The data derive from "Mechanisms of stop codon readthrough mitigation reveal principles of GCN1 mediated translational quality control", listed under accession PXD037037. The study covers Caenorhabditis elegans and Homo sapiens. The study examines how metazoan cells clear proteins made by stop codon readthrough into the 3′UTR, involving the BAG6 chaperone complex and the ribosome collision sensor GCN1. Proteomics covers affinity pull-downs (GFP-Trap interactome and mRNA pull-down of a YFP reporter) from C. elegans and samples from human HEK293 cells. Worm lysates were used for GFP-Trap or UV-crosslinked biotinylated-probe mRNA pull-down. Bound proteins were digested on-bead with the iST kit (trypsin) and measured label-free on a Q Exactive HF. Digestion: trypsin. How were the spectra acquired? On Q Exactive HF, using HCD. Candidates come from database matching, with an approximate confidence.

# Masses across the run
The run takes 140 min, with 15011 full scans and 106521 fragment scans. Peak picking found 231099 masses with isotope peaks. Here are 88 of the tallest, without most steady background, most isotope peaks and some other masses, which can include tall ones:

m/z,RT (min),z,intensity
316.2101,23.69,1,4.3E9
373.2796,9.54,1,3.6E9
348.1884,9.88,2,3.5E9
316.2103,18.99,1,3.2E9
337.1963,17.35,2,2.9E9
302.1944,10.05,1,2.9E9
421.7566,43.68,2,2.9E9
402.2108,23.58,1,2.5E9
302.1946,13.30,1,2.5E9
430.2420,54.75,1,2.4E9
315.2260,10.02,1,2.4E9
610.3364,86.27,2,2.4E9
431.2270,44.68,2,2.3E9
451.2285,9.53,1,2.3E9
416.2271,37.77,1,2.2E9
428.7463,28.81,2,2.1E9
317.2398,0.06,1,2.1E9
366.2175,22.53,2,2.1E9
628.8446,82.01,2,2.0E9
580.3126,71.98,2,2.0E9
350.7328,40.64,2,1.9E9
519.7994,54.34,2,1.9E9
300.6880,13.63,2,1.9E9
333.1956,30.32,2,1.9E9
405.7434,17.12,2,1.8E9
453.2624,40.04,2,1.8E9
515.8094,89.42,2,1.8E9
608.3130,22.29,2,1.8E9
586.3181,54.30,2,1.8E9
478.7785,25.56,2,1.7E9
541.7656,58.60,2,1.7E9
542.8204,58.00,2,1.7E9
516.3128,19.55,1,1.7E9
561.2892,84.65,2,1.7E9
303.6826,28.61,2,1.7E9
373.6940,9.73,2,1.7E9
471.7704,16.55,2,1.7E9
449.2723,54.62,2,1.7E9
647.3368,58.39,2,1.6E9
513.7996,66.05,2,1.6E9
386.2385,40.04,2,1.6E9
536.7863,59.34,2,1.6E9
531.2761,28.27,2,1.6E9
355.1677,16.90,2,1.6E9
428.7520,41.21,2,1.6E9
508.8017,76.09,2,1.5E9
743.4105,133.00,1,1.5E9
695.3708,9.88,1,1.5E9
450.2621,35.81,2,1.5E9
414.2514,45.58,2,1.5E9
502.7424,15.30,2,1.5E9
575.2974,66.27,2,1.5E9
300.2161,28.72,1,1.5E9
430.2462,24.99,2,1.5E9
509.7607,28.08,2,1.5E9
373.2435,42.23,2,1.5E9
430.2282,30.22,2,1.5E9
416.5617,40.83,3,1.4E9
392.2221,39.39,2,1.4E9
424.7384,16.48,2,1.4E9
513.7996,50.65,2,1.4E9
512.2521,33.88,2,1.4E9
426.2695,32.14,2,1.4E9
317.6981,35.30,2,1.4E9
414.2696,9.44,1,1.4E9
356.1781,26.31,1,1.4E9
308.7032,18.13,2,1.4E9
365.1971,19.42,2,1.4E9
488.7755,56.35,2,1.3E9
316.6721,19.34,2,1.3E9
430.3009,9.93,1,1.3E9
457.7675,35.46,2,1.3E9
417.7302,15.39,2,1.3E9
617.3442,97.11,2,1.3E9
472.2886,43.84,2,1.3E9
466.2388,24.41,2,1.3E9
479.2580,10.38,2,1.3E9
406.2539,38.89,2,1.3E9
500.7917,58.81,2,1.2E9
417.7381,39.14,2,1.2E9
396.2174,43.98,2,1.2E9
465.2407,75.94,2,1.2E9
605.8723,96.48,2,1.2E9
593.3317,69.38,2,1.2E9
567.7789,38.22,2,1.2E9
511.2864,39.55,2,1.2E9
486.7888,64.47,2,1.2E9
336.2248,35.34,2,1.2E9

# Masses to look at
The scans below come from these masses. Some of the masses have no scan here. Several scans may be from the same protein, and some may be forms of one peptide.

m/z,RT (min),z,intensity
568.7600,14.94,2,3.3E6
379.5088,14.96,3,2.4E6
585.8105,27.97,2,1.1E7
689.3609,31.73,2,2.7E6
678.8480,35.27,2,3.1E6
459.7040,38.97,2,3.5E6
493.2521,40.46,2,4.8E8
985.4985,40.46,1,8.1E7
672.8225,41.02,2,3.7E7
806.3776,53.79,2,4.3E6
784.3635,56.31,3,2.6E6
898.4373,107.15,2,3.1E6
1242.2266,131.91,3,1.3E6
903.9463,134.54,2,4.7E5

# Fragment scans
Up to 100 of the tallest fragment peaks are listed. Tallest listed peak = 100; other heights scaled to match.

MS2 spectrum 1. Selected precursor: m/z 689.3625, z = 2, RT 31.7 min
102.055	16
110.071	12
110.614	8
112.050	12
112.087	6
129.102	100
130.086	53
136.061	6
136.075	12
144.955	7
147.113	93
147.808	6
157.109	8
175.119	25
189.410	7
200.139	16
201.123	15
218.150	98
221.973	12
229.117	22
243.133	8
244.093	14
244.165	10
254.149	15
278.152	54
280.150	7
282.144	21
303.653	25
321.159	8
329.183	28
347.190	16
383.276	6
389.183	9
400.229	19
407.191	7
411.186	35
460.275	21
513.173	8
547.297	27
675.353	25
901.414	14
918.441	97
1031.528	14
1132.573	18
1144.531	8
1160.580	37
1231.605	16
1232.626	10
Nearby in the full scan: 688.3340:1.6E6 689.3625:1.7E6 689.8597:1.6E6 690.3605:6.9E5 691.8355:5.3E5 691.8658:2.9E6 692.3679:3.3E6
Sequence: RTAAFQQDLEAK, probability 90%
Source protein: Coiled-coil domain-containing protein 127 (CCDC127, Q96BQ5, Homo sapiens)
Annotation: 102.055 E immonium, 112.087 R-NH3 immonium, 129.102 y1-H2O, 130.086 y1-NH3, 147.113 y1, 200.139 y2-H2O, 201.123 y2-NH3, 218.150 y2, 229.117 int(DL), 243.133 int(LE), 244.093 int(QD), 329.183 y3-H2O, 347.190 y3, 400.229 b4, 460.275 y4, 547.297 b5, 675.353 b6, 901.414 b8-NH3, 918.441 b8, 1031.528 b9, 1132.573 a10, 1160.580 b10, 1231.605 b11

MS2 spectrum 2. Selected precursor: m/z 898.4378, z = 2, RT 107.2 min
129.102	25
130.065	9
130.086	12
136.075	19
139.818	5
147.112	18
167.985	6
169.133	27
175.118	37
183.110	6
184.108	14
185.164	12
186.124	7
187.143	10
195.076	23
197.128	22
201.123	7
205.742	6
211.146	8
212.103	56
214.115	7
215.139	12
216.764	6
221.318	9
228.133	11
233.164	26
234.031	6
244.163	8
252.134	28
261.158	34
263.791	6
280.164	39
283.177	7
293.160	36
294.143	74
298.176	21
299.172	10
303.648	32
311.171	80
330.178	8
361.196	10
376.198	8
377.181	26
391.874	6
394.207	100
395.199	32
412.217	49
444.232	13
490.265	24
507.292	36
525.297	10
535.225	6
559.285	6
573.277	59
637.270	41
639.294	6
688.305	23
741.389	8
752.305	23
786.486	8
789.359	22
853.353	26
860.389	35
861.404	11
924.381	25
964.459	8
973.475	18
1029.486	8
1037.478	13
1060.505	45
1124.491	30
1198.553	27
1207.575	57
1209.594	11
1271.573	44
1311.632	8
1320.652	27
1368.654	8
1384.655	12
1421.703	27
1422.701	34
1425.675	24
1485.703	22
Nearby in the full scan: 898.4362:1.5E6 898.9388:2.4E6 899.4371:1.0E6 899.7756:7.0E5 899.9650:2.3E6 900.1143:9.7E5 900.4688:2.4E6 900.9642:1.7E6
Sequence: NPVTIFSLATN[Deamidated]EM[Oxidation]WR, probability 98%
Source protein: Single-stranded DNA-binding protein, mitochondrial (SSBP1, Q04837, Homo sapiens)
Annotation: 169.133 int(PV-CO), 175.118 y1, 184.108 a2, 187.143 int(TI-CO), 195.076 b2-NH3, 197.128 int(PV), 201.123 int(VT), 212.103 b2, 215.139 int(TI), 233.164 int(IF-CO), 261.158 int(IF), 280.164 int(PVT-H2O), 283.177 a3, 293.160 b3-H2O, 294.143 b3-NH3, 298.176 int(PVT), 311.171 b3, 361.196 y2, 394.207 b4-H2O, 395.199 b4-NH3, 412.217 b4, 444.232 y3-CH4SO, 507.292 b5-H2O, 525.297 b5, 573.277 y4-CH4SO, 637.270 y4, 688.305 y5-CH4SO, 741.389 b7-H2O, 752.305 y5, 853.353 y6, 860.389 y7-CH4SO, 924.381 y7, 973.475 y8-CH4SO, 1037.478 y8, 1060.505 y9-CH4SO, 1124.491 y9, 1207.575 y10-CH4SO, 1271.573 y10, 1320.652 y11-CH4SO, 1384.655 y11, 1421.703 y12-CH4SO, 1422.701 y12-CH4SO iso1, 1485.703 y12

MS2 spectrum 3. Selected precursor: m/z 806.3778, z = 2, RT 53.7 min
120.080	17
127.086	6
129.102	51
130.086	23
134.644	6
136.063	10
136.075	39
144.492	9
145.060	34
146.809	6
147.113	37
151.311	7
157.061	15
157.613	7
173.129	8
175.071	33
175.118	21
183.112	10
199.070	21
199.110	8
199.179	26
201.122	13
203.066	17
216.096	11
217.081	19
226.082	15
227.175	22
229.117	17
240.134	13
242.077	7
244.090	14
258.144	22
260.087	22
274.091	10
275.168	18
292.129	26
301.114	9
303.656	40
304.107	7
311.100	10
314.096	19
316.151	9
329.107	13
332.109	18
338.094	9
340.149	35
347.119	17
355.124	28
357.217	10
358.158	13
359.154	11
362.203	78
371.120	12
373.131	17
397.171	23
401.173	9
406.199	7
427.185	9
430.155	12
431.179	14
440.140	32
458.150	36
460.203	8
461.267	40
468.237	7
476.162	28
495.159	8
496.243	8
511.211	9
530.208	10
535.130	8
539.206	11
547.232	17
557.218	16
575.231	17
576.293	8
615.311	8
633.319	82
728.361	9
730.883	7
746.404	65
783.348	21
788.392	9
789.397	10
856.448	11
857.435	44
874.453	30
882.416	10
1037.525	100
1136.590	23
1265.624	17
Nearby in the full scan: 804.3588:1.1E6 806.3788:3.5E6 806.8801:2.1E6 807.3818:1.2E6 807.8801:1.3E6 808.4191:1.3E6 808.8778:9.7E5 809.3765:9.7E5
Sequence: SGDSEVYQLGDVSQK, probability 99%
Source protein: Single-stranded DNA-binding protein, mitochondrial (SSBP1, Q04837, Homo sapiens)
Annotation: 129.102 y1-H2O, 130.086 y1-NH3, 136.075 Y immonium, 145.060 b2, 147.113 y1, 175.071 int(DS-CO), 199.070 int(SE-H2O), 201.122 int(EV-CO), 203.066 int(DS), 216.096 int(SQ), 217.081 int(SE), 229.117 int(EV), 242.077 b3-H2O, 258.144 y2-NH3, 260.087 b3, 275.168 y2, 292.129 int(YQ), 314.096 int(DSE-H2O), 316.151 int(SEV), 329.107 b4-H2O, 332.109 int(DSE), 347.119 b4, 359.154 int(GDVS), 362.203 y3, 431.179 int(DSEV), 458.150 b5-H2O, 461.267 y4, 476.162 b5, 547.232 a6, 557.218 b6-H2O, 575.231 b6, 576.293 y5, 615.311 y6-H2O, 633.319 y6, 746.404 y7, 856.448 y8-H2O, 857.435 y8-NH3, 874.453 y8, 1037.525 y9, 1136.590 y10, 1265.624 y11

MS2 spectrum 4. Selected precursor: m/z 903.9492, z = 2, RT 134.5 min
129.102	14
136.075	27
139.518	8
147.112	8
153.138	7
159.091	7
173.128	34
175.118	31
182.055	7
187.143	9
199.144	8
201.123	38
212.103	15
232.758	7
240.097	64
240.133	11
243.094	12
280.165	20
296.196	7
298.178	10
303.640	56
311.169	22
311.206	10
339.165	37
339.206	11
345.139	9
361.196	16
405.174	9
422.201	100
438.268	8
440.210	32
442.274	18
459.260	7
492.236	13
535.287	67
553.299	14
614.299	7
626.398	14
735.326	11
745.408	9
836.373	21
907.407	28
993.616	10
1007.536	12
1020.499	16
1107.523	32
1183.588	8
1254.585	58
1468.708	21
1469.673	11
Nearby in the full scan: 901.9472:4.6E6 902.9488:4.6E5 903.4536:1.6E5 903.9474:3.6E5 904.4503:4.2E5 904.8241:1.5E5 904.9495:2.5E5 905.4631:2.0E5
Sequence: [Formyl]-NPVTIFSLATNEMWR, probability 90%
Source protein: Single-stranded DNA-binding protein, mitochondrial (SSBP1, Q04837, Homo sapiens)
Annotation: 159.091 W immonium, 173.128 int(VT-CO), 175.118 y1, 201.123 int(VT), 212.103 a2, 240.097 b2, 280.165 int(PVT-H2O), 298.178 int(PVT), 311.169 a3, 339.165 b3, 345.139 int(TNE), 361.196 y2, 422.201 b4-H2O, 440.210 b4, 492.236 y3, 535.287 b5-H2O, 553.299 b5, 735.326 y5, 836.373 y6, 907.407 y7, 1020.499 y8, 1107.523 y9, 1254.585 y10, 1468.708 y12

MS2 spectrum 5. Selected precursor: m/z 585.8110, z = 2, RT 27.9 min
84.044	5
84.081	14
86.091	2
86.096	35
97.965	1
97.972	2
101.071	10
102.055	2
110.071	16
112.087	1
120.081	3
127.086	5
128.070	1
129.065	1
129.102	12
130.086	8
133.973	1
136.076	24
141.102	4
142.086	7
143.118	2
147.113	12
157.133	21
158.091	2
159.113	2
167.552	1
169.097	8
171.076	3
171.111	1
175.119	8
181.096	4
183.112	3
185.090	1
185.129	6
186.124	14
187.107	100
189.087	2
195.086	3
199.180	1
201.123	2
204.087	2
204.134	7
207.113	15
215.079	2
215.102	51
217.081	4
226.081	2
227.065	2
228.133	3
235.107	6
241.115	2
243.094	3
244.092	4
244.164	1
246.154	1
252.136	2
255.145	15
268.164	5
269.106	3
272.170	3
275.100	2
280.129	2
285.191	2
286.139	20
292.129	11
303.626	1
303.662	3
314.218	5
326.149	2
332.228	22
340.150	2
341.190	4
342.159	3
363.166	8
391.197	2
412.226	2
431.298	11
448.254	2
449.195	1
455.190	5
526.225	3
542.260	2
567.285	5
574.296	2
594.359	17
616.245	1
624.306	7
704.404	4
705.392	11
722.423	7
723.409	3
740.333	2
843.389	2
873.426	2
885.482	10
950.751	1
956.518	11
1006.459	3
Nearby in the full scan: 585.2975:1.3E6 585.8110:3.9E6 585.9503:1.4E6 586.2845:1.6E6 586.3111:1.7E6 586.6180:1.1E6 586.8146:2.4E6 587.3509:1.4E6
Sequence: DVAYQYVK[Carbamidomethyl]K, probability 70%
Source protein: Single-stranded DNA-binding protein, mitochondrial (SSBP1, Q04837, Homo sapiens), if the peptide is right
Annotation: 84.044 Q-NH3 immonium, 84.081 K-NH3 immonium, 101.071 Q immonium, 129.102 y1-H2O, 130.086 y1-NH3, 136.076 Y immonium, 143.118 int(VA-CO), 147.113 y1, 171.111 int(VA), 187.107 a2, 207.113 int(AY-CO), 215.102 b2, 235.107 int(AY), 285.191 int(VK[Carbamidomethyl]), 286.139 b3, 292.129 int(YQ), 314.218 y2-H2O, 332.228 y2, 363.166 int(AYQ), 391.197 int(QYV), 431.298 y3, 448.254 int(YVK[Carbamidomethyl]), 455.190 int(YQY), 526.225 int(AYQY), 594.359 y4, 705.392 y5-NH3, 722.423 y5, 885.482 y6, 956.518 y7

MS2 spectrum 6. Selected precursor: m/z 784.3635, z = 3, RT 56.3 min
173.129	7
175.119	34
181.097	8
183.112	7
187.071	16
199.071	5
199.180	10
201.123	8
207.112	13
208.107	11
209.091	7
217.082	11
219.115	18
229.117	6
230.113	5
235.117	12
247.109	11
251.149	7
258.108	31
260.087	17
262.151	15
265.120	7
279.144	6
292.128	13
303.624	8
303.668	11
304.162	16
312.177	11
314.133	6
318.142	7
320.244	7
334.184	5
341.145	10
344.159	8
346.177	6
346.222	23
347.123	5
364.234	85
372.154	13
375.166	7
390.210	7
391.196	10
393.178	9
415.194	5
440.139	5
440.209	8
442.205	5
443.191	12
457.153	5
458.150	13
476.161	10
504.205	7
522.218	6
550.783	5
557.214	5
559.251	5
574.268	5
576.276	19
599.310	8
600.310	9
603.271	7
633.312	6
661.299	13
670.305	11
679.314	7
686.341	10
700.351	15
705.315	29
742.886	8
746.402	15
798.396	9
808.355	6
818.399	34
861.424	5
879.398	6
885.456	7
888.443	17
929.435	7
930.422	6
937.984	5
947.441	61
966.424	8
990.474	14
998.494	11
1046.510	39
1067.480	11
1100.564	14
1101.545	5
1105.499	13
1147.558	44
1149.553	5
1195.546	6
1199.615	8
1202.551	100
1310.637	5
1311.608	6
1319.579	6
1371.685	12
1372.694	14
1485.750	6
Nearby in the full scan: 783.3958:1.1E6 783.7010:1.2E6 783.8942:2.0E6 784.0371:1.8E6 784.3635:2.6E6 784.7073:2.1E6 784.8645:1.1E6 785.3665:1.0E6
Sequence: SGDSEVYQLGDVSQK[Carboxymethyl]TTWHR, probability 40%
Source protein: Single-stranded DNA-binding protein, mitochondrial (SSBP1, Q04837, Homo sapiens), if the peptide is right
Annotation: 175.119 y1, 260.087 b3, 312.177 y2, 347.123 b4, 458.150 b5-H2O, 476.161 b5, 557.214 b6-H2O, 599.310 y4, 700.351 y5, 798.396 y13-H2O^2+, 1046.510 y17^2+, 1101.545 y8, 1319.579 b13-H2O, 1485.750 y12

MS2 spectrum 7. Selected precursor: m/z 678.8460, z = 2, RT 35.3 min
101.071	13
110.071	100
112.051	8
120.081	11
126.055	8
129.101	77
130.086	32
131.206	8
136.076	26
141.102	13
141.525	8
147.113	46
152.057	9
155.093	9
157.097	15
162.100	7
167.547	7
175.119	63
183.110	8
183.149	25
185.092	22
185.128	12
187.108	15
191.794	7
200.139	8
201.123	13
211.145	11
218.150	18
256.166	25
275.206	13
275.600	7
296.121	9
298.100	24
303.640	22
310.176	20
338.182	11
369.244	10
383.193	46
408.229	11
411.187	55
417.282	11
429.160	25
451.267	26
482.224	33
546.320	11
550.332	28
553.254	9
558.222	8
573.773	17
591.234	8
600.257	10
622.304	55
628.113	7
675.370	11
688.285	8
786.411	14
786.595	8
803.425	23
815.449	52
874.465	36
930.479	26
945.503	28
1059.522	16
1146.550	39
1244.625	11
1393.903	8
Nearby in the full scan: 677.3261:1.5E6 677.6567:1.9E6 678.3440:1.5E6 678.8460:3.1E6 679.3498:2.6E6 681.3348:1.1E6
Sequence: IPSEDHQVLYR, probability 99%
Source protein: Superkiller complex protein 3 (SKIC3, Q6PGP7, Homo sapiens)
Annotation: 101.071 Q immonium, 110.071 H immonium, 136.076 Y immonium, 175.119 y1, 183.149 a2, 211.145 b2, 338.182 y2, 408.229 y6^2+, 429.160 int(PSED), 451.267 y3, 550.332 y4, 573.773 y9^2+, 622.304 y10^2+, 815.449 y6, 930.479 y7, 1059.522 y8, 1146.550 y9

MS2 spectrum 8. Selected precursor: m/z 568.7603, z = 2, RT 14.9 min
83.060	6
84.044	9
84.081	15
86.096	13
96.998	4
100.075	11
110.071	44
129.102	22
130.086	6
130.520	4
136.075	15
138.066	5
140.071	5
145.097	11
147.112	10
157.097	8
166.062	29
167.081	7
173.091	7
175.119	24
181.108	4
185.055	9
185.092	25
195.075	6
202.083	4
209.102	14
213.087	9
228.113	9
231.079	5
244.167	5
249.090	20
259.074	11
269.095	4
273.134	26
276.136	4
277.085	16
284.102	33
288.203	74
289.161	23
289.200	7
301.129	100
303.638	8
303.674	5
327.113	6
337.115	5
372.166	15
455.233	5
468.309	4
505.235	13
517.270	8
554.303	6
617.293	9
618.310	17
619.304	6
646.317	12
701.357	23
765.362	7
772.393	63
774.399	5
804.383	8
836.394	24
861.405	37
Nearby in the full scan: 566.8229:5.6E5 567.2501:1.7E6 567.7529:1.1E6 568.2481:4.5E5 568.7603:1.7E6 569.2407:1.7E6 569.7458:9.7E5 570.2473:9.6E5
Sequence: YHAM[Oxidation]ISENR, probability 99%
Source protein: Coiled-coil domain-containing protein 127 (CCDC127, Q96BQ5, Homo sapiens)
Annotation: 84.044 E-H2O immonium, 86.096 L/I immonium, 110.071 H immonium, 136.075 Y immonium, 175.119 y1, 273.134 a2, 289.161 y2, 301.129 b2, 372.166 b3, 505.235 y4, 701.357 y6-CH4SO, 765.362 y6, 772.393 y7-CH4SO, 836.394 y7
Probable co-eluting peptide: M[Oxidation]EGGTENDLR (2+), giving 277.085 b2, 288.203 y2, 517.270 y4, 646.317 y5, 804.383 y7, 861.405 y8

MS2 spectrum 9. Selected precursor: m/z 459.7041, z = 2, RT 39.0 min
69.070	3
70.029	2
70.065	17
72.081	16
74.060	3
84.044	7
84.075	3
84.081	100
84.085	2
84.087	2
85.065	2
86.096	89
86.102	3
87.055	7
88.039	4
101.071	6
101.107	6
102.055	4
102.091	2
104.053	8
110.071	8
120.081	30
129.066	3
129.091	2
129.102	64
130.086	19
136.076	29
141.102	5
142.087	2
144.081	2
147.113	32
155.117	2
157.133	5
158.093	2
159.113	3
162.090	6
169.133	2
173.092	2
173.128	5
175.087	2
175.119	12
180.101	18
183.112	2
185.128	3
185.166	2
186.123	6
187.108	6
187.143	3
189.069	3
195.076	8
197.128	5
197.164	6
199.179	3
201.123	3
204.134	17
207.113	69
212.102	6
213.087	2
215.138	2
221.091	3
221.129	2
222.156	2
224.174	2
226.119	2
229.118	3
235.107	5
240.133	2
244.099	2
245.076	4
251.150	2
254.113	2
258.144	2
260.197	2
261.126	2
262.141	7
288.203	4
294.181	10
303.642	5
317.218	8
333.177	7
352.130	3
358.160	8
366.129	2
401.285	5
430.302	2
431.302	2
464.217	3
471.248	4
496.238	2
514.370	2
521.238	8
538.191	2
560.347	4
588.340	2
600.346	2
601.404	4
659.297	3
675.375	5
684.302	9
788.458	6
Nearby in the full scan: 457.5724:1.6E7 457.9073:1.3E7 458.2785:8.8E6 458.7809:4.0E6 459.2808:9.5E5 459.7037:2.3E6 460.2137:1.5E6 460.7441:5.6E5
Sequence: SFYGMADK, probability 99%
Source protein: Alpha-1,6-mannosyl-glycoprotein 2-beta-N-acetylglucosaminyltransferase (MGAT2, Q10469, Homo sapiens)
Annotation: 84.081 K-NH3 immonium, 88.039 D immonium, 101.107 K immonium, 104.053 M immonium, 120.081 F immonium, 129.102 y1-H2O, 130.086 y1-NH3, 136.076 Y immonium, 147.113 y1, 207.113 a2, 235.107 b2, 262.141 y2, 333.177 y3, 352.130 int(YGM), 464.217 y4, 521.238 y5, 684.302 y6

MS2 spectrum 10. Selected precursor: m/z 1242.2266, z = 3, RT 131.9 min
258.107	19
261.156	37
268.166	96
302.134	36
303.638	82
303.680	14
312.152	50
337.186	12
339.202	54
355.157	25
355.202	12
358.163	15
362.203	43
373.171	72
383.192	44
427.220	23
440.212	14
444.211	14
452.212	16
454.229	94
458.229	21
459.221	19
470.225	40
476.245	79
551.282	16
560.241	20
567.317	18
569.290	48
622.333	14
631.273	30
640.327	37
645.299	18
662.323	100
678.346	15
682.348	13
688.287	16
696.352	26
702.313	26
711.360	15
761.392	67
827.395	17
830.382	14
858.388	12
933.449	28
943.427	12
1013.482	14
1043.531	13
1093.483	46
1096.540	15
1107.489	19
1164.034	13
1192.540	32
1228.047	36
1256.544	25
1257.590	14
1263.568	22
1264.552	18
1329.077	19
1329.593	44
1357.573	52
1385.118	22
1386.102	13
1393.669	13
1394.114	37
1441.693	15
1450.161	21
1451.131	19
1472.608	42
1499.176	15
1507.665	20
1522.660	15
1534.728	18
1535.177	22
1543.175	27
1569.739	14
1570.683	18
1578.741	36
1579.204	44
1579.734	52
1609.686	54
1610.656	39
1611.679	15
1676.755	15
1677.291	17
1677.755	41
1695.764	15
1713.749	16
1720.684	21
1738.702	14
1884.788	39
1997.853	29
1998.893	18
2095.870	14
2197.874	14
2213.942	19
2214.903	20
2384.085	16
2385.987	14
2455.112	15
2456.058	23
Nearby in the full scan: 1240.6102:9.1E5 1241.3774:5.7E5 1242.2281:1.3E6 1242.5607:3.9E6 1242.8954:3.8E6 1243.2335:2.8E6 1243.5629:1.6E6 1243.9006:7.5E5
Sequence: ASVDPVAADLEMAAGLTDIFQHDTYC[Carbamidomethyl]GDVWNTNK, probability 99%
Source protein: Coiled-coil domain-containing protein 127 (CCDC127, Q96BQ5, Homo sapiens)
Annotation: 258.107 int(AAD), 261.156 y2, 268.166 int(PVA), 302.134 int(SVD), 312.152 int(VDP), 339.202 int(PVAA), 355.157 b4-H2O, 358.163 int(DLE), 362.203 y3, 373.171 b4, 383.192 int(DPVA), 452.212 b5-H2O, 454.229 int(PVAAD), 458.229 y4-H2O, 459.221 y4-NH3, 470.225 b5, 476.245 y4, 551.282 b6-H2O, 567.317 int(PVAADL), 569.290 b6, 640.327 b7, 645.299 y5-NH3, 662.323 y5, 711.360 b8, 761.392 y6, 933.449 y8, 1093.483 y9, 1107.489 y18^2+, 1164.034 y19^2+, 1192.540 y20^2+, 1228.047 y21^2+, 1256.544 y10, 1263.568 y22^2+, 1329.077 y23^2+, 1357.573 y11, 1385.118 y24-NH3^2+, 1450.161 y25^2+, 1472.608 y12, 1499.176 y26-NH3^2+, 1507.665 y26^2+, 1543.175 y27^2+, 1609.686 y13, 1676.755 y30^2+, 1720.684 y14-NH3, 1884.788 y15, 1997.853 y16, 2095.870 y17-NH3, 2213.942 y18, 2384.085 y20, 2455.112 y21

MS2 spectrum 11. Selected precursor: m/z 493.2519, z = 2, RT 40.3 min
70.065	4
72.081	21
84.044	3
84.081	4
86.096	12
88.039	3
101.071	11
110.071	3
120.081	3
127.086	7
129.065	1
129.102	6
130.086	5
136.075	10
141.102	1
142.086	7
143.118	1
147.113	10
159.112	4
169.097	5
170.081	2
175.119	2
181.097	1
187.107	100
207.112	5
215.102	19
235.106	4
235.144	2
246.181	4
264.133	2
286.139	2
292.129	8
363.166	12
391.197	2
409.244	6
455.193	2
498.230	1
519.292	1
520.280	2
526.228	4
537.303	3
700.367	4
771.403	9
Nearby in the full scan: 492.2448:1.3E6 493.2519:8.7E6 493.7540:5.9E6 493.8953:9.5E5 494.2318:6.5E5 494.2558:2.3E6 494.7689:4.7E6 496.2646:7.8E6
Sequence: DVAYQYVK, probability 99%
Source protein: Single-stranded DNA-binding protein, mitochondrial (SSBP1, Q04837, Homo sapiens)
Annotation: 72.081 V immonium, 84.044 Q-NH3 immonium, 84.081 K-NH3 immonium, 88.039 a1, 101.071 Q immonium, 129.102 y1-H2O, 130.086 y1-NH3, 136.075 Y immonium, 147.113 y1, 187.107 a2, 207.112 int(AY-CO), 215.102 b2, 235.106 int(AY), 246.181 y2, 264.133 int(YQ-CO), 286.139 b3, 292.129 int(YQ), 363.166 int(AYQ), 391.197 int(QYV), 409.244 y3, 455.193 int(YQY), 519.292 y4-H2O, 520.280 y4-NH3, 526.228 int(AYQY), 537.303 y4, 700.367 y5, 771.403 y6

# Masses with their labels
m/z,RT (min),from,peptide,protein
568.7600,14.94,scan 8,YHAM[Oxidation]ISENR,CCDC127
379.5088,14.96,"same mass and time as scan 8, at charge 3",YHAM[Oxidation]ISENR,CCDC127
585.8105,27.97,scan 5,DVAYQYVK[Carbamidomethyl]K (uncertain),"SSBP1, if the peptide is right"
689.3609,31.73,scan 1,RTAAFQQDLEAK,CCDC127
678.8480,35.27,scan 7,IPSEDHQVLYR,SKIC3
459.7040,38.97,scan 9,SFYGMADK,MGAT2
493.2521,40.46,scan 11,DVAYQYVK,SSBP1
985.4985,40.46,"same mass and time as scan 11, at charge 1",DVAYQYVK,SSBP1
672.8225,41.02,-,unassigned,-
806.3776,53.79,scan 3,SGDSEVYQLGDVSQK,SSBP1
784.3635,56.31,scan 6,SGDSEVYQLGDVSQK[Carboxymethyl]TTWHR (only a guess),"SSBP1, if the peptide is right"
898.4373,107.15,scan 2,NPVTIFSLATN[Deamidated]EM[Oxidation]WR,SSBP1
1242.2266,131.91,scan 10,ASVDPVAADLEMAAGLTDIFQHDTYC[Carbamidomethyl]GDVWNTNK,CCDC127
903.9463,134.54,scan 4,[Formyl]-NPVTIFSLATNEMWR,SSBP1

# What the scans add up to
- Scans 1, 8 and 10: 3 peptides of Coiled-coil domain-containing protein 127 (CCDC127, Q96BQ5, Homo sapiens). These scans cover residues 62-82 and 194-227 of its 260 residues.
- Scans 2, 3, 4 and 11: 3 peptides of Single-stranded DNA-binding protein, mitochondrial (SSBP1, Q04837, Homo sapiens). These scans cover residues 52-81 and 96-103 of its 148 residues. Scans 5 and 6 may belong here too.